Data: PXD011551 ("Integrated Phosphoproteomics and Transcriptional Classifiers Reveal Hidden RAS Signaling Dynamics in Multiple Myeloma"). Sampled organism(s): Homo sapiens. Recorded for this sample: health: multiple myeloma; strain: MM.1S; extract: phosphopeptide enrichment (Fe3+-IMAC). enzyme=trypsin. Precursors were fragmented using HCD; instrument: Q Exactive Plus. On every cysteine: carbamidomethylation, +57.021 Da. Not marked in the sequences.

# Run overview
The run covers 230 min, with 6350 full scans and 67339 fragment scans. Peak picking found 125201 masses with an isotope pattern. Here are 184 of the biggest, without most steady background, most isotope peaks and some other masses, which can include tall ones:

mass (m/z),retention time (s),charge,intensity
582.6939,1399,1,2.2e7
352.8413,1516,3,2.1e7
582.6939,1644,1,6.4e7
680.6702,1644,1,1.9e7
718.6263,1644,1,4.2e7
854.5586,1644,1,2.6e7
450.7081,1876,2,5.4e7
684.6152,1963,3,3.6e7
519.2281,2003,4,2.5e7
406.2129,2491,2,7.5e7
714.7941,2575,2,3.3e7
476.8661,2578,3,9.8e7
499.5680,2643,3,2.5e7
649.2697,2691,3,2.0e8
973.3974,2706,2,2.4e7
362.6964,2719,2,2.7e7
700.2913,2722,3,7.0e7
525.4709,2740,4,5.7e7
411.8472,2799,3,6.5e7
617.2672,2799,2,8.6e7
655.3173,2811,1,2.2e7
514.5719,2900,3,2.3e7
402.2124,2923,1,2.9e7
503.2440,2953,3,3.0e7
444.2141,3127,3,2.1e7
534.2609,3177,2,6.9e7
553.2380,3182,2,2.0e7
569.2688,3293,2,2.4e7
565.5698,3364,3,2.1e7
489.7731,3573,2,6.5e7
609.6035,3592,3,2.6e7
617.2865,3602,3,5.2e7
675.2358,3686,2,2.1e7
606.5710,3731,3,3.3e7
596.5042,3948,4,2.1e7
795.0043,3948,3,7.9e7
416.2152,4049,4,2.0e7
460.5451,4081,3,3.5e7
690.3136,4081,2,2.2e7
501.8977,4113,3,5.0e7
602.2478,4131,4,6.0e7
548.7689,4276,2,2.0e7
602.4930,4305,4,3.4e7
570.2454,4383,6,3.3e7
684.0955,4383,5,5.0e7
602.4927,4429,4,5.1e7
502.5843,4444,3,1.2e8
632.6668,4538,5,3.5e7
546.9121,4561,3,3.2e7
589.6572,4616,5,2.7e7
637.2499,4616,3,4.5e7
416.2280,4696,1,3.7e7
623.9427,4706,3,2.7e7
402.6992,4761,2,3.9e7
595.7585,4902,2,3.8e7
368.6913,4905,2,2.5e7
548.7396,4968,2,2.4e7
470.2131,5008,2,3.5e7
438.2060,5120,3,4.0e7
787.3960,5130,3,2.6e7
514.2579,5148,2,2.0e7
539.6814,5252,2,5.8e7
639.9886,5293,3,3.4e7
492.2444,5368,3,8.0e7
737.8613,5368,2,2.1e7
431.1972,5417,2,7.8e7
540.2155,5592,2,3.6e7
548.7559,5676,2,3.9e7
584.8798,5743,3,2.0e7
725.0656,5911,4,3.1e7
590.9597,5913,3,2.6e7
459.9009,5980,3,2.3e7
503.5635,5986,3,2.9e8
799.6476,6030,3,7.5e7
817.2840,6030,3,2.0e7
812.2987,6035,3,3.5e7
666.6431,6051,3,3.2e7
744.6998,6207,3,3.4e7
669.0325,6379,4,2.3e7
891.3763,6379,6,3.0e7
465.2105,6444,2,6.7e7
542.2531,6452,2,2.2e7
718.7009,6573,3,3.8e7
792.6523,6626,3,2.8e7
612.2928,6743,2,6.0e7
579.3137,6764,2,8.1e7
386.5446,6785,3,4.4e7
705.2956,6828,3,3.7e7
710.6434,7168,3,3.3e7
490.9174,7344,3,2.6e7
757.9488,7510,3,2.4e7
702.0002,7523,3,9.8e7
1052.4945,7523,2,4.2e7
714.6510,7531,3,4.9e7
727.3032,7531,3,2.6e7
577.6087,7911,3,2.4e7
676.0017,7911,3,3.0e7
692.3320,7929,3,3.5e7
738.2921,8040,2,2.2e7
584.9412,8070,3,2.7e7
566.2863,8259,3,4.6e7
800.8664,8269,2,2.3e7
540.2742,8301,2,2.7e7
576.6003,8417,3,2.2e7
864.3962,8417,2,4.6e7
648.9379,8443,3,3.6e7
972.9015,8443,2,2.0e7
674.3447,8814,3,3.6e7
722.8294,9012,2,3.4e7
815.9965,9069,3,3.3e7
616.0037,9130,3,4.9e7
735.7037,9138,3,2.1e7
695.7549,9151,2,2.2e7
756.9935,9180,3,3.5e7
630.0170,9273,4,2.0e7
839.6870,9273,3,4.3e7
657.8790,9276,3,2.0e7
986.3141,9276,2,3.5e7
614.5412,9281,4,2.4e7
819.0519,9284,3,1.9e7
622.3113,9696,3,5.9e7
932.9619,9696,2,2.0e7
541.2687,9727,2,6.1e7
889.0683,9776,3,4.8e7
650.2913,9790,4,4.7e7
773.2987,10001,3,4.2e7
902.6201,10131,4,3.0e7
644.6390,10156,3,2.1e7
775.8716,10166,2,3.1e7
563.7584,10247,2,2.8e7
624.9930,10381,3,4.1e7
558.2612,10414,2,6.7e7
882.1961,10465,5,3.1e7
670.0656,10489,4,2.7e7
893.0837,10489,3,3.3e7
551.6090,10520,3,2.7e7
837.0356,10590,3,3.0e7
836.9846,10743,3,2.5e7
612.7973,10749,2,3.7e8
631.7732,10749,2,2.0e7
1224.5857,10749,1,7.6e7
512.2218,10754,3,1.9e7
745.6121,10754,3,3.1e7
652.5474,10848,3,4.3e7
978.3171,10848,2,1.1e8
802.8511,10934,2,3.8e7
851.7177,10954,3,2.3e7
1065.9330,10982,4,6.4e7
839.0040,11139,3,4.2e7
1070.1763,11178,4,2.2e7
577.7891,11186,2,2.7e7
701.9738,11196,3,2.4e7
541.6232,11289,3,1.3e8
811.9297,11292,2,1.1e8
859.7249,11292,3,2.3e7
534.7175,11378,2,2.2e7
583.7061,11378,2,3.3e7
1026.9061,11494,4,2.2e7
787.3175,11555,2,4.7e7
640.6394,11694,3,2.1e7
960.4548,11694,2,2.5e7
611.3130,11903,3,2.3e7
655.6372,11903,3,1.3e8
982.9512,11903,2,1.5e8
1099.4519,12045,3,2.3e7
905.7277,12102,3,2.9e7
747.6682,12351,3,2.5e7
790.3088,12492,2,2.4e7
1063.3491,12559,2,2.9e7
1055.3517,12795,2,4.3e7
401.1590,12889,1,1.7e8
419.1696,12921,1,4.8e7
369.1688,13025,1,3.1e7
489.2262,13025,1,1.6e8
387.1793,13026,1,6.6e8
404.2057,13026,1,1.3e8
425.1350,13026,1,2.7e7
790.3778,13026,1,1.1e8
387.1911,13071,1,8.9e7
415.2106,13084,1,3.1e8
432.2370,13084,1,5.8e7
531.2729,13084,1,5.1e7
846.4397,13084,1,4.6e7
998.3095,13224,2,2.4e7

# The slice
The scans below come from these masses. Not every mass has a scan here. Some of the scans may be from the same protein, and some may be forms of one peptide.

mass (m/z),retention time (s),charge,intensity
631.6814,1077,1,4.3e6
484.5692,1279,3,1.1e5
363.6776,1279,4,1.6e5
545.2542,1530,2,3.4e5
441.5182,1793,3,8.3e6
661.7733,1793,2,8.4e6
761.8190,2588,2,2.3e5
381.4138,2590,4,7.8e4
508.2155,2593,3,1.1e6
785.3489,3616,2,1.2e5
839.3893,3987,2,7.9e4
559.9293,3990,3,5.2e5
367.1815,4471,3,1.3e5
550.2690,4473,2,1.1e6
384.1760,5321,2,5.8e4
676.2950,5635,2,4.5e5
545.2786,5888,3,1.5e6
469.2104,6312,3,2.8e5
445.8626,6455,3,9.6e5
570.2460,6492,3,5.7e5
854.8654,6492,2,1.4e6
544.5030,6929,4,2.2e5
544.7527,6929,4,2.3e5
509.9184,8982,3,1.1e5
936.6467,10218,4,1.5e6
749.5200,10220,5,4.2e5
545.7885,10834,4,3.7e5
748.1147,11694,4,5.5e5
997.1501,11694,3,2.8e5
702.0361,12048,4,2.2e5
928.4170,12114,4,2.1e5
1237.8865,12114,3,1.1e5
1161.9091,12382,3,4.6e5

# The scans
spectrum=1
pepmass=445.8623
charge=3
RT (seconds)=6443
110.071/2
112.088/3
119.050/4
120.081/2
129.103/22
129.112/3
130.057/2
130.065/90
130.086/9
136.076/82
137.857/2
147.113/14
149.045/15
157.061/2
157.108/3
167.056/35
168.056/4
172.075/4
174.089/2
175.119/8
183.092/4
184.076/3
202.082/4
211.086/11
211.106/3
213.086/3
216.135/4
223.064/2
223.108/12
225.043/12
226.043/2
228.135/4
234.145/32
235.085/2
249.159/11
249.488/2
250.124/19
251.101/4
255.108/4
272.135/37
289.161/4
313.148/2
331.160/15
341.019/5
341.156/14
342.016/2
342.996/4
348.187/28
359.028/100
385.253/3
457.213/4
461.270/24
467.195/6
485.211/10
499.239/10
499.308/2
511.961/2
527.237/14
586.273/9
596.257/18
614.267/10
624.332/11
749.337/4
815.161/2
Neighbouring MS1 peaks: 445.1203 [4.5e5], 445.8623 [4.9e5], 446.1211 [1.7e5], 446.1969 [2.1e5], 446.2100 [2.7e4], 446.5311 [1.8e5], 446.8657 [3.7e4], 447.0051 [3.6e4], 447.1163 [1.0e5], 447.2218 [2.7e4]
Rank 1: RDS[+79.9663]WSYINSK
Confidence in the match: 0.85
Also possible: RDSWS[+79.9663]YINSK (0.10)
The fragments leave the site open.
Source protein: Integrin alpha-4 (ITGA4, P13612)
Ion assignments under the best match: 147.113 -> y1 +K | 234.145 -> y2 +S | 348.187 -> y3 +N | 461.270 -> y4 +I | 624.332 -> y5 +Y | 272.135 -> b2 +RD | 129.103 -> y1-H2O | 130.086 -> y1-NH3 | 216.135 -> y2-H2O | 331.160 -> y3-NH3 | 255.108 -> b2-NH3 | 341.156 -> b3-H3PO4 | 527.237 -> b4-H3PO4 | 614.267 -> b5-H3PO4 | 129.112 -> a1 | 112.088 -> imm R-NH3 | 136.076 -> imm Y

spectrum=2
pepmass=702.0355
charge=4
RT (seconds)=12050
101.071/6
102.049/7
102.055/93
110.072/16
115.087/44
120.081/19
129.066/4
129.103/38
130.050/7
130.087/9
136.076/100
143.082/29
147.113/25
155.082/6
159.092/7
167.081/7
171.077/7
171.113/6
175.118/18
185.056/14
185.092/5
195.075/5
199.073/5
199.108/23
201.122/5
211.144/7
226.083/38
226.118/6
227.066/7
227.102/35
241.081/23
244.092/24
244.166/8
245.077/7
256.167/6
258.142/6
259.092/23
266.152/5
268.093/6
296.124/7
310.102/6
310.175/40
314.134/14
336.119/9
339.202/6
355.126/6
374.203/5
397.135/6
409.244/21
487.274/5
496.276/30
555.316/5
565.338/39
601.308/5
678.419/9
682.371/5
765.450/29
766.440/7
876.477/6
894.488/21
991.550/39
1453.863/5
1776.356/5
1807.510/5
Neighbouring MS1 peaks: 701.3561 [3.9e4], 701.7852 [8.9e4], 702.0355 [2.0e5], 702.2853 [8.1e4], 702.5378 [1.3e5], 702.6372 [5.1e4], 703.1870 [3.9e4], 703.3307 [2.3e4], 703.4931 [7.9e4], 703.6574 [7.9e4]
Rank 1: AAYGDLS[+79.9663]S[+79.9663]EEEEENEPESLGVVYK via the M+1 peak
Confidence in the match: 0.60
Also possible: AAY[+79.9663]GDLS[+79.9663]SEEEEENEPESLGVVYK via the M+1 peak (0.15); AAY[+79.9663]GDLSS[+79.9663]EEEEENEPESLGVVYK via the M+1 peak (0.10)
The fragments leave the site open.
Source protein: E3 ubiquitin-protein ligase RNF113A (RNF113A, O15541)
Ion assignments under the best match: 147.113 -> y1 +K | 310.175 -> y2 +Y | 409.244 -> y3 +V | 565.338 -> y5 +GV | 678.419 -> y6 +L | 765.450 -> y7 +S | 894.488 -> y8 +E | 991.550 -> y9 +P | 496.276 -> y9^2 | 143.082 -> b2 +AA | 129.103 -> y1-H2O | 130.087 -> y1-NH3 | 876.477 -> y8-H2O | 487.274 -> y9-H2O^2 | 115.087 -> a2 | 171.113 -> internal-LG | 199.108 -> internal-EP-CO | 201.122 -> internal-SL | 226.083 -> internal-EN-H2O | 227.102 -> internal-EP | 241.081 -> internal-EE-H2O | 244.092 -> internal-EN | 256.167 -> internal-GVV | 258.142 -> internal-SLG | 259.092 -> internal-EE | 296.124 -> internal-PES-H2O | 314.134 -> internal-PES | 336.119 -> internal-YGD | 102.055 -> imm E | 136.076 -> imm Y

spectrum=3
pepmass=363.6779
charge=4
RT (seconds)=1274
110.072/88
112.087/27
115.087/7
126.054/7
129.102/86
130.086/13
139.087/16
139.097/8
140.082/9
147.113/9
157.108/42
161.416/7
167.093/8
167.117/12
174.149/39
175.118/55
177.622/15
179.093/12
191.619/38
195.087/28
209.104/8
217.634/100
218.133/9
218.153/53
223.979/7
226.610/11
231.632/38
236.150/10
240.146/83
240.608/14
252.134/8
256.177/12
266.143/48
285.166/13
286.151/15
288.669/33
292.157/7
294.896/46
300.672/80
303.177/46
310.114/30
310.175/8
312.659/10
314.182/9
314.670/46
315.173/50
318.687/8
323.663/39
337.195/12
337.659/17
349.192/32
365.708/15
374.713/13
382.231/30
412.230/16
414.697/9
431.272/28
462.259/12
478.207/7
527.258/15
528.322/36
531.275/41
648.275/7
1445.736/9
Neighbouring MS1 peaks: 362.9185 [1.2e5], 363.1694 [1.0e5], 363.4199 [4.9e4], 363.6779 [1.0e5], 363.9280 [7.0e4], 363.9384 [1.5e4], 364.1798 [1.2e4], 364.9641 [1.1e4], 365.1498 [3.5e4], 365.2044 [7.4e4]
Rank 1: RRS[+79.9663]PPPGPDGHAK
Confidence in the match: 0.99
Also possible: none
Source protein: tRNA (guanine-N(7)-)-methyltransferase non-catalytic subunit WDR4 (WDR4, P57081)
Ion assignments: 147.113 -> y1 +K | 218.153 -> y2 +A | 412.230 -> y4 +GH | 527.258 -> y5 +D | 312.659 -> y6^2 +P | 157.108 -> b2^2 +RR | 240.608 -> b3^2 +S[+79.9663] | 337.659 -> b5^2 +PP | 414.697 -> b7^2 +PG | 129.102 -> y1-H2O | 130.086 -> y1-NH3 | 382.231 -> b3-H3PO4 | 191.619 -> b3-H3PO4^2 | 240.146 -> b4-H3PO4^2 | 288.669 -> b5-H3PO4^2 | 337.195 -> b6-H3PO4^2 | 365.708 -> b7-H3PO4^2 | 252.134 -> internal-PPG | 310.114 -> internal-DGH | 478.207 -> internal-PDGHA | 110.072 -> imm H | 112.087 -> imm R-NH3

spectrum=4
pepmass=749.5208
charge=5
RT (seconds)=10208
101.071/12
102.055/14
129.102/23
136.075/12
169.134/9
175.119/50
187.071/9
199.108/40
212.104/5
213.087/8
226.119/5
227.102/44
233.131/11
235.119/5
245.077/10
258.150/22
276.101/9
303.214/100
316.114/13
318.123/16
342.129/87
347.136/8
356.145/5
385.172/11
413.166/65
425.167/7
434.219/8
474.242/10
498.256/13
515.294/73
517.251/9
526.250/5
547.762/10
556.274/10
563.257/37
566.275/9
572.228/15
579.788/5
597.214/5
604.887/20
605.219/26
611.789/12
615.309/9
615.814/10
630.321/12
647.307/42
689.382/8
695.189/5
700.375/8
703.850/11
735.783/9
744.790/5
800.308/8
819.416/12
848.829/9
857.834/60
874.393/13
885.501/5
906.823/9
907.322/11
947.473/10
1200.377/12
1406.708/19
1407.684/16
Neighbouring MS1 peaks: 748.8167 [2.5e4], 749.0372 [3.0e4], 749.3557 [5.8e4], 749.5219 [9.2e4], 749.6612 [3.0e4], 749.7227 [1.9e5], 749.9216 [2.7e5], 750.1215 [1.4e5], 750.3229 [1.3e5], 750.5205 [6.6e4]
Rank 1: M[+15.9949]LPHAPGVQM[+15.9949]QAIPEDAIPEES[+79.9663]GDEDEDDPDKR
Confidence in the match: 0.90
Also possible: none
Source protein: Histone deacetylase 1 (HDAC1, Q13547)
Ion assignments: 175.119 -> y1 +R | 303.214 -> y2 +K | 515.294 -> y4 +PD | 258.150 -> y4^2 | 630.321 -> y5 +D | 874.393 -> y7 +ED | 906.823 -> y15^2 | 604.887 -> y15^3 | 566.275 -> b5 | 819.416 -> b8 +PGV | 947.473 -> b9 +Q | 474.242 -> b9^2 | 547.762 -> b10^2 +M[+15.9949] | 611.789 -> b11^2 +Q | 647.307 -> b12^2 +A | 703.850 -> b13^2 +I | 744.790 -> y13-H3PO4^2 | 857.834 -> y15-H3PO4^2 | 233.131 -> a2 | 187.071 -> internal-DA | 199.108 -> internal-PE-CO | 213.087 -> internal-DP | 226.119 -> internal-APG | 227.102 -> internal-PE | 235.119 -> internal-PH | 245.077 -> internal-ED | 276.101 -> internal-QM[+15.9949] | 316.114 -> internal-EDA | 342.129 -> internal-PED | 347.136 -> internal-M[+15.9949]QA | 356.145 -> internal-PEE | 413.166 -> internal-PEDA | 526.250 -> internal-PEDAI | 695.189 -> internal-PEES[+79.9663]GD | 101.071 -> imm Q | 102.055 -> imm E | 605.219 -> y15^3+i | 907.322 -> y15^2+i

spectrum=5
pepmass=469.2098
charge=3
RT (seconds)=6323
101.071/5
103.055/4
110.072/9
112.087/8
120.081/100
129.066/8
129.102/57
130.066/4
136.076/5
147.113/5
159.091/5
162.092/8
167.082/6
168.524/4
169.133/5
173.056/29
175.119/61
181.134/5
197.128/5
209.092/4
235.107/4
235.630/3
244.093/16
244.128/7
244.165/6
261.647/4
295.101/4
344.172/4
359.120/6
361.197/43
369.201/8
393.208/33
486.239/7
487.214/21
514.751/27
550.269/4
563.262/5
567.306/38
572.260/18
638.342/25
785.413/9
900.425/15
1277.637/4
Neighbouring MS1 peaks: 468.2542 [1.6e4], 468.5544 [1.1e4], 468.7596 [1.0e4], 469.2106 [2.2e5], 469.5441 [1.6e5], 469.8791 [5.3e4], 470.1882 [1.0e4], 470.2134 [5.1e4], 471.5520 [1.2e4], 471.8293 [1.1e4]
Rank 1: no peptide assigned

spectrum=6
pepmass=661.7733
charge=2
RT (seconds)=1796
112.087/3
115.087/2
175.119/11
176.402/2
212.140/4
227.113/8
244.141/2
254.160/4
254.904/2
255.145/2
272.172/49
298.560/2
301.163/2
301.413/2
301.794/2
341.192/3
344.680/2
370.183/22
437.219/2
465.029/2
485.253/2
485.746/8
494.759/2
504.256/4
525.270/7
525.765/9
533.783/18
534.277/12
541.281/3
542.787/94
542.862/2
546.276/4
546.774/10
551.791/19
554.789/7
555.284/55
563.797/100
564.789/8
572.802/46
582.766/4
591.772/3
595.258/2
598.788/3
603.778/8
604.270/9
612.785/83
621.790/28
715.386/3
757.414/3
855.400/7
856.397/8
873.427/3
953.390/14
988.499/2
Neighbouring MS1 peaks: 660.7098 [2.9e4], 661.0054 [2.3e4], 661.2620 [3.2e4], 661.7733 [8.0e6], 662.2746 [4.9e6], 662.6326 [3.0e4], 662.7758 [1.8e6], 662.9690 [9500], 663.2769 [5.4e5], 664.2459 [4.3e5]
Rank 1: SRGS[+79.9663]PRYS[+79.9663]PR
Confidence in the match: 0.99
Also possible: none
Source protein: Serine/arginine-rich splicing factor 1 (SRSF1, Q07955)
Ion assignments: 175.119 -> y1 +R | 272.172 -> y2 +P | 244.141 -> b2 +SR | 301.163 -> b3 +G | 254.160 -> y2-H2O | 255.145 -> y2-NH3 | 341.192 -> y3-H3PO4 | 504.256 -> y4-H3PO4 | 757.414 -> y6-H3PO4 | 227.113 -> b2-NH3 | 370.183 -> b4-H3PO4 | 612.785 -> prec-H3PO4^2 | 112.087 -> imm R-NH3

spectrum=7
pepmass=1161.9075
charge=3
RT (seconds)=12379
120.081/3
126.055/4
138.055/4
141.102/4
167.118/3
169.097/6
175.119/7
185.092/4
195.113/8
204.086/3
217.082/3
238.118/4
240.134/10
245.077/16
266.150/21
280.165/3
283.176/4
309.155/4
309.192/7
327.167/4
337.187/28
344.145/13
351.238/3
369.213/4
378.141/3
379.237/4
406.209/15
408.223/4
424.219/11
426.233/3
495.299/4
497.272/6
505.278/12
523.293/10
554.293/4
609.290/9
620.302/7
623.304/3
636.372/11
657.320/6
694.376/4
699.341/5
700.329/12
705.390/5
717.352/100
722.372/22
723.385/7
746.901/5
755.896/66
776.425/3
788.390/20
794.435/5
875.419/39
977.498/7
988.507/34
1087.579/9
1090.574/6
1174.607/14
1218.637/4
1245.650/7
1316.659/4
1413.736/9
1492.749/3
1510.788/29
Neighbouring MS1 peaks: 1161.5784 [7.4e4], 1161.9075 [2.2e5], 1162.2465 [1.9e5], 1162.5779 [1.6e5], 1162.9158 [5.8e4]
Rank 1: DEVVS[+79.9663]PLPSALQGPSGSLSAPPAASVISAPPSSSSR via the M+1 peak
Confidence in the match: 0.90
Also possible: DEVVSPLPS[+79.9663]ALQGPSGSLSAPPAASVISAPPSSSSR via the M+1 peak (0.05)
The fragments leave the site open.
Source protein: 7SK snRNA methylphosphate capping enzyme (MEPCE, Q7L2J0)
Ion assignments under the best match: 175.119 -> y1 +R | 620.302 -> y6 | 717.352 -> y7 +P | 788.390 -> y8 +A | 875.419 -> y9 +S | 988.507 -> y10 +I | 1087.579 -> y11 +V | 1174.607 -> y12 +S | 1245.650 -> y13 +A | 1413.736 -> y15 +PA | 1510.788 -> y16 +P | 755.896 -> y16^2 | 245.077 -> b2 +DE | 344.145 -> b3 +V | 699.341 -> y7-H2O | 700.329 -> y7-NH3 | 609.290 -> b6-H3PO4 | 722.372 -> b7-H3PO4 | 977.498 -> b10-H3PO4 | 1090.574 -> b11-H3PO4 | 1218.637 -> b12-H3PO4 | 217.082 -> a2 | 141.102 -> internal-AP-CO | 167.118 -> internal-PP-CO | 169.097 -> internal-AP | 185.092 -> internal-PS | 195.113 -> internal-PP | 240.134 -> internal-PAA | 266.150 -> internal-APP | 327.167 -> internal-PAAS | 337.187 -> internal-APPA | 369.213 -> internal-LPSA | 378.141 -> internal-S[+79.9663]PL | 424.219 -> internal-PPAAS | 426.233 -> internal-PAASV | 497.272 -> internal-PSALQ | 554.293 -> internal-PSALQG

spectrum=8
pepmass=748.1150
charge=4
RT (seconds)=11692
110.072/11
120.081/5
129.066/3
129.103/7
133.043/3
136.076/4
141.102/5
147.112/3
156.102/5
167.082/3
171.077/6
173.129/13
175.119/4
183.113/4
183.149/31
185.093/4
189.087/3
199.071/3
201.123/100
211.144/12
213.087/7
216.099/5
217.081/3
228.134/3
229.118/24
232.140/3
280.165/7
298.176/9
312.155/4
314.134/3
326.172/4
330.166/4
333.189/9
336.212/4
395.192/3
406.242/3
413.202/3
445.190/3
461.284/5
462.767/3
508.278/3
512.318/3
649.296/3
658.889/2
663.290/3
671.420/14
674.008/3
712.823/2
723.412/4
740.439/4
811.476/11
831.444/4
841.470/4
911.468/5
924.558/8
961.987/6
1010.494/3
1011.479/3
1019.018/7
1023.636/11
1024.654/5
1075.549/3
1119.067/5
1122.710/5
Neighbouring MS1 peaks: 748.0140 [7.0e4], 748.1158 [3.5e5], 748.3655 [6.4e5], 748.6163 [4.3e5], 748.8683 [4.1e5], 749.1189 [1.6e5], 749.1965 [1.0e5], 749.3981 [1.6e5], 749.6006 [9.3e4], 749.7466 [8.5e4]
Rank 1: DITDPLSLNTCTDEGHVVLAS[+79.9663]PLKTGR
Confidence in the match: 0.99
Also possible: none
Source protein: 7SK snRNA methylphosphate capping enzyme (MEPCE, Q7L2J0)
Ion assignments: 175.119 -> y1 +R | 232.140 -> y2 +G | 333.189 -> y3 +T | 461.284 -> y4 +K | 671.420 -> y6 +PL | 336.212 -> y6^2 | 229.118 -> b2 +DI | 330.166 -> b3 +T | 445.190 -> b4 +D | 740.439 -> y7-H3PO4 | 811.476 -> y8-H3PO4 | 406.242 -> y8-H3PO4^2 | 924.558 -> y9-H3PO4 | 1023.636 -> y10-H3PO4 | 512.318 -> y10-H3PO4^2 | 658.889 -> y13-H3PO4^2 | 723.412 -> y14-H3PO4^2 | 831.444 -> y16-H3PO4^2 | 911.468 -> y17-H3PO4^2 | 961.987 -> y18-H3PO4^2 | 1019.018 -> y19-H3PO4^2 | 1075.549 -> y20-H3PO4^2 | 1119.067 -> y21-H3PO4^2 | 312.155 -> b3-H2O | 201.123 -> a2 | 183.149 -> internal-PL-CO | 185.093 -> internal-DP-CO | 189.087 -> internal-TD-CO | 199.071 -> internal-TD-H2O | 211.144 -> internal-PL | 213.087 -> internal-DP | 216.099 -> internal-NT | 217.081 -> internal-TD | 228.134 -> internal-LN | 280.165 -> internal-PLS-H2O | 298.176 -> internal-PLS | 314.134 -> internal-TDP | 326.172 -> internal-DPL | 413.202 -> internal-DPLS | 110.072 -> imm H | 133.043 -> imm C(cam)

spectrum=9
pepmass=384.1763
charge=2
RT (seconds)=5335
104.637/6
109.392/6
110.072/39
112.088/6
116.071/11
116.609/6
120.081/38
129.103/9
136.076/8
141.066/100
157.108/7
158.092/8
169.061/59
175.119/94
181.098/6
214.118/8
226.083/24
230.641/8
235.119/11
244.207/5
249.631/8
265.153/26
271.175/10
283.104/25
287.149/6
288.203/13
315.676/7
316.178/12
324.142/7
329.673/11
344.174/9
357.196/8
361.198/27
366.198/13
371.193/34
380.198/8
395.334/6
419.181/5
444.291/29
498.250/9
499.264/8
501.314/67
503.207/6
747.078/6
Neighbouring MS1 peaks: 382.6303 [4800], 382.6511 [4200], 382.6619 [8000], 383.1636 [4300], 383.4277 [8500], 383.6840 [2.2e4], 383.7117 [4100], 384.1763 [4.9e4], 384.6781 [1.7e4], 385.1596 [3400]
Rank 1: [+42.0106]-S[+79.9663]GGGVIR
Confidence in the match: 0.99
Also possible: none
Source protein: Serine/arginine-rich splicing factor 1 (SRSF1, Q07955) (or a close relative)
Ion assignments: 175.119 -> y1 +R | 288.203 -> y2 +I | 444.291 -> y4 +GV | 501.314 -> y5 +G | 157.108 -> y1-H2O | 158.092 -> y1-NH3 | 271.175 -> y2-NH3 | 169.061 -> b2-H3PO4 | 226.083 -> b3-H3PO4 | 283.104 -> b4-H3PO4 | 214.118 -> internal-GGV | 112.088 -> imm R-NH3

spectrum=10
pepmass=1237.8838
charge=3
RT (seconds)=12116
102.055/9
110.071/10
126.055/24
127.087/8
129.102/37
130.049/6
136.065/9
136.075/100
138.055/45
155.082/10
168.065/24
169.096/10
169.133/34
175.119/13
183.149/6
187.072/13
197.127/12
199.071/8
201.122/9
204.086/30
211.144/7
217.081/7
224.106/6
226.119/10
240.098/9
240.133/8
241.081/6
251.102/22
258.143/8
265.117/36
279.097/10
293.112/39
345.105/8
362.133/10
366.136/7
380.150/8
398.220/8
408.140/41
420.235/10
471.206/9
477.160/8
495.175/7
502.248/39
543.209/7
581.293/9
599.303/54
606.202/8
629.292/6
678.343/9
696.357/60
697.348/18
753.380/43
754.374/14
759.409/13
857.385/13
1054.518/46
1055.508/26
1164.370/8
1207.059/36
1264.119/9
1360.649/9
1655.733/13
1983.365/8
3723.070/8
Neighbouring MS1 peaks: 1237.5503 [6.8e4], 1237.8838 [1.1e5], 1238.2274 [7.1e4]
Rank 1: YEDYSELGELPPRS[+79.9663]PLEPVCEDGPFGPPPEEK via the M+2 peak
Confidence in the match: 0.90
Also possible: none
Source protein: TBC1 domain family member 1 (TBC1D1, Q86TI0)
Ion assignments: 502.248 -> y4 | 599.303 -> y5 +P | 696.357 -> y6 +P | 753.380 -> y7 +G | 1054.518 -> y10 +GPF | 293.112 -> b2 +YE | 408.140 -> b3 +D | 129.102 -> y1-H2O | 258.143 -> y2-H2O | 581.293 -> y5-H2O | 678.343 -> y6-H2O | 1207.059 -> y22-H3PO4^2 | 265.117 -> a2 | 380.150 -> a3 | 127.087 -> internal-GP-CO | 155.082 -> internal-GP | 169.133 -> internal-PV-CO | 183.149 -> internal-LP-CO | 187.072 -> internal-GE | 197.127 -> internal-PV | 199.071 -> internal-SE-H2O | 211.144 -> internal-LP | 217.081 -> internal-SE | 251.102 -> internal-YS | 279.097 -> internal-DY | 495.175 -> internal-EDYS | 102.055 -> imm E | 136.075 -> imm Y

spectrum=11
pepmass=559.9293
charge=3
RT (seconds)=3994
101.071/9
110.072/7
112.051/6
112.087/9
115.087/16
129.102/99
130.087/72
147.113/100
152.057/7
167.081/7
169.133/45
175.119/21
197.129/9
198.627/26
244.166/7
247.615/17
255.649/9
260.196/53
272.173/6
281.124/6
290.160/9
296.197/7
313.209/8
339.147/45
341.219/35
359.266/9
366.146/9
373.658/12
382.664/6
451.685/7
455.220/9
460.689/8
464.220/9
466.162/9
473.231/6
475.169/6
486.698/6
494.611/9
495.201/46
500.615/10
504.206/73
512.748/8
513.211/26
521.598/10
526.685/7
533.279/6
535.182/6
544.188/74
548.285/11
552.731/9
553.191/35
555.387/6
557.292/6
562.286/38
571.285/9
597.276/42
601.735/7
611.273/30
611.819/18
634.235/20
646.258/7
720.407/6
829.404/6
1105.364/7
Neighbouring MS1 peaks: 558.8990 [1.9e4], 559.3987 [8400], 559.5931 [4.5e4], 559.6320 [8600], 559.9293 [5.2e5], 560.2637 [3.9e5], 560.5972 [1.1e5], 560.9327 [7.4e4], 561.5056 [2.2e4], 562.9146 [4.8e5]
Rank 1: RRT[+79.9663]NS[+79.9663]SSSSPVVLK
Confidence in the match: 0.85
Also possible: RRT[+79.9663]NSS[+79.9663]SSSPVVLK (0.05)
The fragments leave the site open.
Source protein: BRCA2-interacting transcriptional repressor EMSY (EMSY, Q7Z589)
Ion assignments under the best match: 147.113 -> y1 +K | 260.196 -> y2 +L | 359.266 -> y3 +V | 555.387 -> y5 +PV | 313.209 -> b2 +RR | 247.615 -> b3^2 +T[+79.9663] | 475.169 -> b7^2 | 129.102 -> y1-H2O | 130.087 -> y1-NH3 | 198.627 -> b3-H3PO4^2 | 255.649 -> b4-H3PO4^2 | 339.147 -> b5-H3PO4^2 | 382.664 -> b6-H3PO4^2 | 466.162 -> b7-H2O^2 | 513.211 -> b9-H3PO4^2 | 553.191 -> b9-H2O^2 | 611.273 -> b11-H3PO4^2 | 296.197 -> internal-PVV | 112.087 -> imm R-NH3

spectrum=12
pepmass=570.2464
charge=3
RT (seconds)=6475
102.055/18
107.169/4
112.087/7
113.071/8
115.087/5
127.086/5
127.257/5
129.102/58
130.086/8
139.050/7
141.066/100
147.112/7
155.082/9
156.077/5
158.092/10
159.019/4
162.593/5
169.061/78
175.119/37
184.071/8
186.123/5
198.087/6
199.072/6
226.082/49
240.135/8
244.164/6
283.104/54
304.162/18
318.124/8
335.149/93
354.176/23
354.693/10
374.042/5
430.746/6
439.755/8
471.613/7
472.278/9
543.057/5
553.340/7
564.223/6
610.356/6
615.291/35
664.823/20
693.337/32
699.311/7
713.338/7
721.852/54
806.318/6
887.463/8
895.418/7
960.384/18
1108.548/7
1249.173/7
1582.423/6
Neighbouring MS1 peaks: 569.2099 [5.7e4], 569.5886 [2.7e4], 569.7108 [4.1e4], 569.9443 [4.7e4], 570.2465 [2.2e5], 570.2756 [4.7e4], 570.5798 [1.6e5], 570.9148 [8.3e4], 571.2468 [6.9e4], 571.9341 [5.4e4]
Rank 1: [+42.0106]-S[+79.9663]GGGVIRGPAGNNDCR
Confidence in the match: 0.99
Also possible: none
Source protein: Serine/arginine-rich splicing factor 1 (SRSF1, Q07955)
Ion assignments: 175.119 -> y1 +R | 335.149 -> y2 +C | 564.223 -> y4 +ND | 806.318 -> y7 +AGN | 960.384 -> y9 +GP | 615.291 -> y11^2 +IR | 664.823 -> y12^2 +V | 693.337 -> y13^2 +G | 721.852 -> y14^2 +G | 158.092 -> y1-NH3 | 318.124 -> y2-NH3 | 713.338 -> y14-NH3^2 | 169.061 -> b2-H3PO4 | 226.082 -> b3-H3PO4 | 283.104 -> b4-H3PO4 | 354.693 -> b8-H3PO4^2 | 127.086 -> internal-GP-CO | 155.082 -> internal-GP | 112.087 -> imm R-NH3

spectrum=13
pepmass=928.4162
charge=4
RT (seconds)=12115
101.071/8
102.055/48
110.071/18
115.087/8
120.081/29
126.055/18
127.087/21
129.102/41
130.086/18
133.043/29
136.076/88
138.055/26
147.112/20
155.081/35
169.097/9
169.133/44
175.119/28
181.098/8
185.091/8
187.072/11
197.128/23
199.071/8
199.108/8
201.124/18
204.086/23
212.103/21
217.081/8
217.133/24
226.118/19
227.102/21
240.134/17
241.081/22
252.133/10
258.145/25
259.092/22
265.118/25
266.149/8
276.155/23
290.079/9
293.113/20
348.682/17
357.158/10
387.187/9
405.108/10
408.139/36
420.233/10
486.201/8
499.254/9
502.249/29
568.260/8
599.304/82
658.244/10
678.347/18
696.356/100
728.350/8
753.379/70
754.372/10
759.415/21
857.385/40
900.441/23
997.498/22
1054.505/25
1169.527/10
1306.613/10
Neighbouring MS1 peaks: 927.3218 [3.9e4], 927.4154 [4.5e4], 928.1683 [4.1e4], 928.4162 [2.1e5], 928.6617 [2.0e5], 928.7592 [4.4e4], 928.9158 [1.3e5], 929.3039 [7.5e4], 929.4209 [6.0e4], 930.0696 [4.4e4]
Rank 1: YEDYSELGELPPRS[+79.9663]PLEPVCEDGPFGPPPEEK via the M+1 peak
Confidence in the match: 0.75
Also possible: YEDYS[+79.9663]ELGELPPRSPLEPVCEDGPFGPPPEEK via the M+1 peak (0.10)
The fragments leave the site open.
Source protein: TBC1 domain family member 1 (TBC1D1, Q86TI0)
Ion assignments under the best match: 147.112 -> y1 +K | 276.155 -> y2 +E | 502.249 -> y4 +PE | 599.304 -> y5 +P | 696.356 -> y6 +P | 348.682 -> y6^2 | 753.379 -> y7 +G | 900.441 -> y8 +F | 997.498 -> y9 +P | 499.254 -> y9^2 | 1054.505 -> y10 +G | 293.113 -> b2 +YE | 408.139 -> b3 +D | 658.244 -> b5 +YS | 129.102 -> y1-H2O | 130.086 -> y1-NH3 | 258.145 -> y2-H2O | 387.187 -> y3-H2O | 678.347 -> y6-H2O | 265.118 -> a2 | 127.087 -> internal-GP-CO | 155.081 -> internal-GP | 169.133 -> internal-PV-CO | 187.072 -> internal-GE | 197.128 -> internal-PV | 199.071 -> internal-SE-H2O | 199.108 -> internal-EP-CO | 217.081 -> internal-SE | 227.102 -> internal-EP | 241.081 -> internal-EE-H2O | 252.133 -> internal-GPP | 259.092 -> internal-EE | 290.079 -> internal-CE | 357.158 -> internal-PVC | 405.108 -> internal-CED | 486.201 -> internal-EPVC | 728.350 -> internal-PPRS[+79.9663]PL | 102.055 -> imm E | 120.081 -> imm F | 133.043 -> imm C(cam) | 136.076 -> imm Y

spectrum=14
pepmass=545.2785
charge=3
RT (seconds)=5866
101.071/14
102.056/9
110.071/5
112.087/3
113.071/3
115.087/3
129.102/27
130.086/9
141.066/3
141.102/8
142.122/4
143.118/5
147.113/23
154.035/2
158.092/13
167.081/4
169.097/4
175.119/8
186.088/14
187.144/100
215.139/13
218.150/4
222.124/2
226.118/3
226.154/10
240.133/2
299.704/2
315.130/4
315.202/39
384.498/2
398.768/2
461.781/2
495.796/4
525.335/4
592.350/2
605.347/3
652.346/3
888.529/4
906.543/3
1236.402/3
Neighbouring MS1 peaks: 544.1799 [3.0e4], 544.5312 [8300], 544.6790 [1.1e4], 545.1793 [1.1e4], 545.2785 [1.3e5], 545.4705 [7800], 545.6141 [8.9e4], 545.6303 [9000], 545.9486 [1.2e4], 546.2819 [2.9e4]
Rank 1: TLNAETPKSS[+79.9663]PLPAK
Confidence in the match: 0.65
Also possible: TLNAETPKS[+79.9663]SPLPAK (0.15); TLNAET[+79.9663]PKSSPLPAK (0.10)
The fragments leave the site open.
Source protein: 7SK snRNA methylphosphate capping enzyme (MEPCE, Q7L2J0)
Ion assignments under the best match: 147.113 -> y1 +K | 218.150 -> y2 +A | 315.202 -> y3 +P | 525.335 -> y5 +PL | 215.139 -> b2 +TL | 129.102 -> y1-H2O | 130.086 -> y1-NH3 | 906.543 -> y9-H3PO4 | 187.144 -> a2 | 141.102 -> internal-PA-CO | 158.092 -> internal-NA-CO | 169.097 -> internal-PA | 186.088 -> internal-NA | 226.154 -> internal-PK | 315.130 -> internal-NAE | 102.056 -> imm E

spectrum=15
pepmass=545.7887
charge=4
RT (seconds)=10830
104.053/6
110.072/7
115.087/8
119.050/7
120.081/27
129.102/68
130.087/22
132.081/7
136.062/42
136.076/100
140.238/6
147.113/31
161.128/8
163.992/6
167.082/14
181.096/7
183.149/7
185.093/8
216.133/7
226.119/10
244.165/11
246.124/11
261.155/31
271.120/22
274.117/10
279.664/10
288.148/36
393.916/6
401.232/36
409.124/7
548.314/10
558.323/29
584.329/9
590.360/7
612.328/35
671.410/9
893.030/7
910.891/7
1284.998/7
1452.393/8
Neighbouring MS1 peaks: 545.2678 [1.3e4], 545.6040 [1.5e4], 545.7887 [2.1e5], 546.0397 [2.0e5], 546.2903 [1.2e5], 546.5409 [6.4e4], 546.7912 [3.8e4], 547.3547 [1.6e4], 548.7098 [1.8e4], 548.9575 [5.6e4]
Rank 1: MRIPNYQLS[+79.9663]PTKLPSINK
Confidence in the match: 0.85
Also possible: MRIPNYQLSPT[+79.9663]KLPSINK (0.05)
The fragments leave the site open.
Source protein: Nibrin (NBN, O60934)
Ion assignments under the best match: 147.113 -> y1 +K | 261.155 -> y2 +N | 558.323 -> y5 +PSI | 279.664 -> y5^2 | 671.410 -> y6 +L | 288.148 -> b2 +MR | 401.232 -> b3 +I | 612.328 -> b5 +PN | 129.102 -> y1-H2O | 130.087 -> y1-NH3 | 590.360 -> y11-H3PO4^2 | 271.120 -> b2-NH3 | 136.062 -> b2-NH3^2 | 584.329 -> a5 | 167.082 -> internal-PS-H2O | 185.093 -> internal-PS | 104.053 -> imm M | 136.076 -> imm Y

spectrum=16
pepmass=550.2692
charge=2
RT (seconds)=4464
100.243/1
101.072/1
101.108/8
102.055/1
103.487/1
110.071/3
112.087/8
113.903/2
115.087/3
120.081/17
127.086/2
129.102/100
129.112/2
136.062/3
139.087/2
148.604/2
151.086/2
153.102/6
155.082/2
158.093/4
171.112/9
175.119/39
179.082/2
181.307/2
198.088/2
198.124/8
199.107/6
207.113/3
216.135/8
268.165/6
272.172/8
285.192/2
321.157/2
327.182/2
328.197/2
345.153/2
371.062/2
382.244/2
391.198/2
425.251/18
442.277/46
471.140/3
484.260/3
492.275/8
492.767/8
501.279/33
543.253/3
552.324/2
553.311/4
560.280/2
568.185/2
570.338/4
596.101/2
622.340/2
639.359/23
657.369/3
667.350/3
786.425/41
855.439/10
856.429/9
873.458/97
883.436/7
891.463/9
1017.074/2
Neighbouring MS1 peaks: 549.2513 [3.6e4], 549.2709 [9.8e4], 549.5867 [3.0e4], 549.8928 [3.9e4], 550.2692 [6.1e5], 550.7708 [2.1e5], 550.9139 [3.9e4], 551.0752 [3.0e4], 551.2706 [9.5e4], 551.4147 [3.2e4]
Rank 1: KSFS[+79.9663]QPGLR
Confidence in the match: 0.99
Also possible: none
Source protein: TBC1 domain family member 1 (TBC1D1, Q86TI0)
Ion assignments: 175.119 -> y1 +R | 442.277 -> y4 +PGL | 570.338 -> y5 +Q | 216.135 -> b2 +KS | 158.093 -> y1-NH3 | 328.197 -> y3-NH3 | 425.251 -> y4-NH3 | 553.311 -> y5-NH3 | 639.359 -> y6-H3PO4 | 786.425 -> y7-H3PO4 | 873.458 -> y8-H3PO4 | 198.124 -> b2-H2O | 199.107 -> b2-NH3 | 560.280 -> b5-H3PO4 | 101.108 -> a1 | 501.279 -> prec-H3PO4^2 | 127.086 -> internal-PG-CO | 155.082 -> internal-PG | 171.112 -> internal-GL | 268.165 -> internal-PGL | 101.072 -> imm Q | 112.087 -> imm R-NH3 | 120.081 -> imm F | 129.112 -> imm R

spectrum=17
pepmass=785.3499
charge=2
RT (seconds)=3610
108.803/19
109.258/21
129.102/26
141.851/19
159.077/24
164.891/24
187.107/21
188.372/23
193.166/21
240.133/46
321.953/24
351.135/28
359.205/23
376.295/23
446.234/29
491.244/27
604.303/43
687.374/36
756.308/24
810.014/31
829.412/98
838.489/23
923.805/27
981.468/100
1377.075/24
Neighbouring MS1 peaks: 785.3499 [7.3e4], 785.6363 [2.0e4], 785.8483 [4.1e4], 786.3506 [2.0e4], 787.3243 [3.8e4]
Rank 1: ASVSQTS[+79.9663]PQSASSPR
Confidence in the match: 0.70
Also possible: ASVSQT[+79.9663]SPQSASSPR (0.15)
The fragments leave the site open.
Source protein: RB1-inducible coiled-coil protein 1 (RB1CC1, Q8TDY2)
Ion assignments under the best match: 359.205 -> y3 +SPR | 446.234 -> y4 +S | 604.303 -> y6 +SA | 829.412 -> y8 +PQ | 159.077 -> b2 +AS | 240.133 -> b3-H2O

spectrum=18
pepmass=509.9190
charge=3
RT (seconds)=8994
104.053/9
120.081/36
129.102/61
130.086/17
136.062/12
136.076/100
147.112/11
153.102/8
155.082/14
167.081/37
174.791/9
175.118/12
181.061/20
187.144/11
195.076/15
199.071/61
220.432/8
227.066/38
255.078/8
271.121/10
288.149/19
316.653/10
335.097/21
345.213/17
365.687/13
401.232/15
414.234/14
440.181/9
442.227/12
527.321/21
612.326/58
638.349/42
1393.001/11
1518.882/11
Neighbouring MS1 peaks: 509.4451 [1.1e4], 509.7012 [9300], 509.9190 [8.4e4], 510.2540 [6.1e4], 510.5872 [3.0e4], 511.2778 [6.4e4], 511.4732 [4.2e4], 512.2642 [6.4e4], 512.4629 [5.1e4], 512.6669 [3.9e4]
Compared with scan 15, this peptide measures about 652.39 Da lighter. Shared peaks include scan 15's b2, b3, b5 and y1.
Rank 1: MRIPNYQLS[+79.9663]PTK
Confidence in the match: 0.98
Also possible: none
Source protein: Nibrin (NBN, O60934)
Ion assignments: 147.112 -> y1 +K | 345.213 -> y3 +PT | 288.149 -> b2 +MR | 401.232 -> b3 +I | 612.326 -> b5 +PN | 129.102 -> y1-H2O | 130.086 -> y1-NH3 | 414.234 -> y4-H3PO4 | 527.321 -> y5-H3PO4 | 271.121 -> b2-NH3 | 136.062 -> b2-NH3^2 | 104.053 -> imm M | 136.076 -> imm Y

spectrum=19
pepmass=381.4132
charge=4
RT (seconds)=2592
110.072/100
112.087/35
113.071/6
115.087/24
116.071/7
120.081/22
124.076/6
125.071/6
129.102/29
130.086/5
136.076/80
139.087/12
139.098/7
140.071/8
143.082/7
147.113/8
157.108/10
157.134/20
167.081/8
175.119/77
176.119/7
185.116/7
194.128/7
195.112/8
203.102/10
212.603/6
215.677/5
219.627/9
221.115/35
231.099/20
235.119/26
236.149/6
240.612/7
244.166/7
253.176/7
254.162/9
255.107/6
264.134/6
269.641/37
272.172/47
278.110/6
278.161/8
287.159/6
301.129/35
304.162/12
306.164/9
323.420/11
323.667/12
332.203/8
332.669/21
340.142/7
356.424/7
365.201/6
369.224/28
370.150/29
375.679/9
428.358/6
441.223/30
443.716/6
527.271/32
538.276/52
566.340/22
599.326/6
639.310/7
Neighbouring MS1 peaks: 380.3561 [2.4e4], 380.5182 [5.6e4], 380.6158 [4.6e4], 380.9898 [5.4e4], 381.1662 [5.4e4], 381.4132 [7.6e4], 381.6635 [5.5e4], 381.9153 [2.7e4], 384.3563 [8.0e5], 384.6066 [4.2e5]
Rank 1: YHSVS[+79.9663]TETPHER
Confidence in the match: 0.30
Also possible: YHS[+79.9663]VSTETPHER (0.30); YHSVST[+79.9663]ETPHER (0.20); YHSVSTET[+79.9663]PHER (0.15)
The fragments leave the site open.
Source protein: TBC1 domain family member 1 (TBC1D1, Q86TI0)
Ion assignments under the best match: 175.119 -> y1 +R | 304.162 -> y2 +E | 441.223 -> y3 +H | 221.115 -> y3^2 | 538.276 -> y4 +P | 269.641 -> y4^2 | 639.310 -> y5 +T | 301.129 -> b2 +YH | 157.108 -> y1-H2O | 212.603 -> y3-NH3^2 | 375.679 -> y6-H2O^2 | 370.150 -> b3-H2O | 203.102 -> internal-TE-CO | 231.099 -> internal-TE | 235.119 -> internal-PH | 110.072 -> imm H | 112.087 -> imm R-NH3 | 136.076 -> imm Y

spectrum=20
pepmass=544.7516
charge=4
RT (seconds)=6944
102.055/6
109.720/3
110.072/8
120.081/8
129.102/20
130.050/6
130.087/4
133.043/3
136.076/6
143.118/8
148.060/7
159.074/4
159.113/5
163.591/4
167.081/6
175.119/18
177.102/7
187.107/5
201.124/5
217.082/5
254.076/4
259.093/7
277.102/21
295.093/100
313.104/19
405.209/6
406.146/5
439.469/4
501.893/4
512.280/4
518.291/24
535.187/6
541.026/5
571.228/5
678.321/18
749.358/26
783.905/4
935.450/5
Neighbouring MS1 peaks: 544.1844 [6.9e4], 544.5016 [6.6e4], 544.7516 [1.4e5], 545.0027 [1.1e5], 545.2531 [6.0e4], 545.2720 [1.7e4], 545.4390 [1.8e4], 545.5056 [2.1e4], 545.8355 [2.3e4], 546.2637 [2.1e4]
Rank 1: S[+79.9663]RKGSSGNASEVSVACLTER via the M+1 peak
Confidence in the match: 0.30
Also possible: SRKGSSGNAS[+79.9663]EVSVACLTER via the M+1 peak (0.25); SRKGS[+79.9663]SGNASEVSVACLTER via the M+1 peak (0.15); SRKGSS[+79.9663]GNASEVSVACLTER via the M+1 peak (0.15)
The fragments leave the site open.
Source protein: Cytospin-A (SPECC1L, Q69YQ0)
Ion assignments under the best match: 175.119 -> y1 +R | 405.209 -> y3 +TE | 518.291 -> y4 +L | 678.321 -> y5 +C | 749.358 -> y6 +A | 935.450 -> y8 +SV | 571.228 -> b11^2 | 102.055 -> imm E | 133.043 -> imm C(cam)

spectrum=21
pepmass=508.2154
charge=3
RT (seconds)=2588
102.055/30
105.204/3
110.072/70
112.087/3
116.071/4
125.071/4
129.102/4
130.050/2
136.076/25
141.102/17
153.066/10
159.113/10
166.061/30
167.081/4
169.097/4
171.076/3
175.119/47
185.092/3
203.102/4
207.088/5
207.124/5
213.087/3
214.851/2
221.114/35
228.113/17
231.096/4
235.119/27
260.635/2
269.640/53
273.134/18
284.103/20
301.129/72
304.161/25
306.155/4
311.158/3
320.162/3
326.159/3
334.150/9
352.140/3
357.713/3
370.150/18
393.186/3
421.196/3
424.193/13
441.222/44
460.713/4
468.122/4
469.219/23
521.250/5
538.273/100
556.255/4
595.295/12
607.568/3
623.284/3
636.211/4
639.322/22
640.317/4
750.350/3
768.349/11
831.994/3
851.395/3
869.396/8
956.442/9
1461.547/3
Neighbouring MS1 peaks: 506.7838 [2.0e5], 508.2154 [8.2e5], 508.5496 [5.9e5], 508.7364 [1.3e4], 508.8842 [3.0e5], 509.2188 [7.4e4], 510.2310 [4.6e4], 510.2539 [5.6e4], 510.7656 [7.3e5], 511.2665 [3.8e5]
Rank 1: YHS[+79.9663]VSTETPHER
Confidence in the match: 0.98
Also possible: none
Source protein: TBC1 domain family member 1 (TBC1D1, Q86TI0)
Ion assignments: 175.119 -> y1 +R | 304.161 -> y2 +E | 441.222 -> y3 +H | 221.114 -> y3^2 | 538.273 -> y4 +P | 269.640 -> y4^2 | 639.322 -> y5 +T | 320.162 -> y5^2 | 956.442 -> y8 +STE | 301.129 -> b2 +YH | 468.122 -> b3 +S[+79.9663] | 284.103 -> b4^2 +V | 424.193 -> y3-NH3 | 521.250 -> y4-NH3 | 260.635 -> y4-H2O^2 | 311.158 -> y5-H2O^2 | 750.350 -> y6-H2O | 851.395 -> y7-H2O | 370.150 -> b3-H3PO4 | 469.219 -> b4-H3PO4 | 556.255 -> b5-H3PO4 | 636.211 -> b5-H2O | 273.134 -> a2 | 203.102 -> internal-TE-CO | 207.124 -> internal-PH-CO | 213.087 -> internal-TE-H2O | 231.096 -> internal-TE | 235.119 -> internal-PH | 102.055 -> imm E | 110.072 -> imm H | 112.087 -> imm R-NH3 | 136.076 -> imm Y

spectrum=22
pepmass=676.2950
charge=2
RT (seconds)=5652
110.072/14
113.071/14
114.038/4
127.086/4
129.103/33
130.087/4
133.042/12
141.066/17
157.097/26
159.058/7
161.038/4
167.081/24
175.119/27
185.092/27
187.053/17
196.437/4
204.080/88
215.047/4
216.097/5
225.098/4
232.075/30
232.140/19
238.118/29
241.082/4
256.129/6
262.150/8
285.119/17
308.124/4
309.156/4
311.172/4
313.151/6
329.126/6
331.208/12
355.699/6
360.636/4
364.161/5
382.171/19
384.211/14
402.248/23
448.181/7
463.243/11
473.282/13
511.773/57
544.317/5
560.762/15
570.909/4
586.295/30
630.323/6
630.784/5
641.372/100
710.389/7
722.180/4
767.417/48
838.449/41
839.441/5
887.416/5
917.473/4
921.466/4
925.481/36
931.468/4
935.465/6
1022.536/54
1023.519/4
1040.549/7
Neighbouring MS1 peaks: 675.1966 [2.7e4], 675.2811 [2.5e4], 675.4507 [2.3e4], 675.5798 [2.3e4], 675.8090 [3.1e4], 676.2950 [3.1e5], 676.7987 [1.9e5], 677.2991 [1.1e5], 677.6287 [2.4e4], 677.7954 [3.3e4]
Rank 1: CAPSAGS[+79.9663]PAAAVGR
Confidence in the match: 0.99
Also possible: none
Source protein: 7SK snRNA methylphosphate capping enzyme (MEPCE, Q7L2J0)
Ion assignments: 175.119 -> y1 +R | 232.140 -> y2 +G | 331.208 -> y3 +V | 402.248 -> y4 +A | 473.282 -> y5 +A | 544.317 -> y6 +A | 641.372 -> y7 +P | 560.762 -> y12^2 | 232.075 -> b2 +CA | 329.126 -> b3 +P | 710.389 -> y8-H3PO4 | 355.699 -> y8-H3PO4^2 | 767.417 -> y9-H3PO4 | 384.211 -> y9-H3PO4^2 | 838.449 -> y10-H3PO4 | 925.481 -> y11-H3PO4 | 463.243 -> y11-H3PO4^2 | 1022.536 -> y12-H3PO4 | 511.773 -> y12-H3PO4^2 | 133.042 -> a1 | 204.080 -> a2 | 129.103 -> internal-VG-CO | 157.097 -> internal-VG | 167.081 -> internal-PS-H2O | 185.092 -> internal-PS | 216.097 -> internal-SAG | 238.118 -> internal-APS-H2O | 256.129 -> internal-APS | 311.172 -> internal-PAAA | 313.151 -> internal-PSAG

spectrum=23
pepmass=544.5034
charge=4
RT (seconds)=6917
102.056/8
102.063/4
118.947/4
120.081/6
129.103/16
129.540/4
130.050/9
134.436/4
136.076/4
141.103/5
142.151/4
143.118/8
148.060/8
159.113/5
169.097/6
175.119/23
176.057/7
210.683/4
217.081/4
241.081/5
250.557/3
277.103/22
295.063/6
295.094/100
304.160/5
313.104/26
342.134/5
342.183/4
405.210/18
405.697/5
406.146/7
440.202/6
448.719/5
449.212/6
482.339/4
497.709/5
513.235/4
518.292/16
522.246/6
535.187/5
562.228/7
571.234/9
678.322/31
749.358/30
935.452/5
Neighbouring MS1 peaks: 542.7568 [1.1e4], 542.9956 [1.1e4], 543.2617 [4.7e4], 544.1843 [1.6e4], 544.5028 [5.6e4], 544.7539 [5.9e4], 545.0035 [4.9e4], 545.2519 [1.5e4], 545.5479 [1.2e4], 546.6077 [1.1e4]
Rank 1: S[+79.9663]RKGSSGNASEVSVACLTER
Confidence in the match: 0.30
Also possible: SRKGSSGNAS[+79.9663]EVSVACLTER (0.30); SRKGS[+79.9663]SGNASEVSVACLTER (0.15); SRKGSS[+79.9663]GNASEVSVACLTER (0.15)
The fragments leave the site open.
Source protein: Cytospin-A (SPECC1L, Q69YQ0)
Ion assignments under the best match: 175.119 -> y1 +R | 304.160 -> y2 +E | 405.210 -> y3 +T | 518.292 -> y4 +L | 678.322 -> y5 +C | 749.358 -> y6 +A | 935.452 -> y8 +SV | 571.234 -> b11^2 | 497.709 -> b10-H2O^2 | 522.246 -> b11-H3PO4^2 | 562.228 -> b11-H2O^2 | 102.056 -> imm E

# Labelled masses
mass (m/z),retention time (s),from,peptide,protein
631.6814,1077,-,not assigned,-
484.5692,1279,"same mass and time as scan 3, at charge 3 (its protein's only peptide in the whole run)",RRS[+79.9663]PPPGPDGHAK,WDR4 (rests on one peptide)
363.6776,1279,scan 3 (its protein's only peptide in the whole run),RRS[+79.9663]PPPGPDGHAK,WDR4 (rests on one peptide)
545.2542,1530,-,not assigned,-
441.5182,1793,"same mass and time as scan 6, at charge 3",SRGS[+79.9663]PRYS[+79.9663]PR,SRSF1
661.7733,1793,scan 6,SRGS[+79.9663]PRYS[+79.9663]PR,SRSF1
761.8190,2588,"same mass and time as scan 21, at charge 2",YHS[+79.9663]VSTETPHER,TBC1D1
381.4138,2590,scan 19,YHSVS[+79.9663]TETPHER (site uncertain),TBC1D1
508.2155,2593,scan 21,YHS[+79.9663]VSTETPHER,TBC1D1
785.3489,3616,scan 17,ASVSQTS[+79.9663]PQSASSPR (site uncertain),RB1CC1
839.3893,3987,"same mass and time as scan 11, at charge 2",RRT[+79.9663]NS[+79.9663]SSSSPVVLK (site uncertain),EMSY
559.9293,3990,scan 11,RRT[+79.9663]NS[+79.9663]SSSSPVVLK (site uncertain),EMSY
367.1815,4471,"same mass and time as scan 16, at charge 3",KSFS[+79.9663]QPGLR,TBC1D1
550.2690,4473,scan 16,KSFS[+79.9663]QPGLR,TBC1D1
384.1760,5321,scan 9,[+42.0106]-S[+79.9663]GGGVIR,SRSF1 (or a close relative)
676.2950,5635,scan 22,CAPSAGS[+79.9663]PAAAVGR,MEPCE
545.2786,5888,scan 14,TLNAETPKSS[+79.9663]PLPAK (site uncertain),MEPCE
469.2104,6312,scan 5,not assigned,-
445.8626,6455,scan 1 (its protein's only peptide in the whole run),RDS[+79.9663]WSYINSK (site uncertain),ITGA4 (rests on one peptide)
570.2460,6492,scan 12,[+42.0106]-S[+79.9663]GGGVIRGPAGNNDCR,SRSF1
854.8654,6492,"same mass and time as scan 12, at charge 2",[+42.0106]-S[+79.9663]GGGVIRGPAGNNDCR,SRSF1
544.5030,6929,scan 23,S[+79.9663]RKGSSGNASEVSVACLTER (site uncertain),SPECC1L
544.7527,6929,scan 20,S[+79.9663]RKGSSGNASEVSVACLTER via the M+1 peak (site uncertain),SPECC1L
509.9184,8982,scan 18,MRIPNYQLS[+79.9663]PTK,NBN
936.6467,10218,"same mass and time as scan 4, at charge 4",M[+15.9949]LPHAPGVQM[+15.9949]QAIPEDAIPEES[+79.9663]GDEDEDDPDKR,HDAC1
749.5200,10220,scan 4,M[+15.9949]LPHAPGVQM[+15.9949]QAIPEDAIPEES[+79.9663]GDEDEDDPDKR,HDAC1
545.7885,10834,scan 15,MRIPNYQLS[+79.9663]PTKLPSINK (site uncertain),NBN
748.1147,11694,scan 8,DITDPLSLNTCTDEGHVVLAS[+79.9663]PLKTGR,MEPCE
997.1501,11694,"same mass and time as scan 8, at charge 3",DITDPLSLNTCTDEGHVVLAS[+79.9663]PLKTGR,MEPCE
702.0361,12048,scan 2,AAYGDLS[+79.9663]S[+79.9663]EEEEENEPESLGVVYK via the M+1 peak (site uncertain),RNF113A
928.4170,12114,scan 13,YEDYSELGELPPRS[+79.9663]PLEPVCEDGPFGPPPEEK via the M+1 peak (site uncertain),TBC1D1
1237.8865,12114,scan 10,YEDYSELGELPPRS[+79.9663]PLEPVCEDGPFGPPPEEK via the M+2 peak,TBC1D1
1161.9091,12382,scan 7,DEVVS[+79.9663]PLPSALQGPSGSLSAPPAASVISAPPSSSSR via the M+1 peak (site uncertain),MEPCE

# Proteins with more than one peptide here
- Scans 6, 9 and 12: 3 peptides of Serine/arginine-rich splicing factor 1 (SRSF1, Q07955). These scans cover residues 2-17 and 231-240 of its 248 residues. 1 of the peptides could also come from a close relative.
- Scans 7, 8, 14 and 22: 4 peptides of 7SK snRNA methylphosphate capping enzyme (MEPCE, Q7L2J0). These scans cover residues 54-67, 208-222, 234-260 and 326-361 of its 689 residues.
- Scans 10, 13, 16, 19 and 21: 3 peptides of TBC1 domain family member 1 (TBC1D1, Q86TI0). These scans cover residues 234-242, 625-636 and 682-713 of its 1168 residues.
- Scans 15 and 18: 2 peptides of Nibrin (NBN, O60934). These scans cover residues 424-441 of its 754 residues.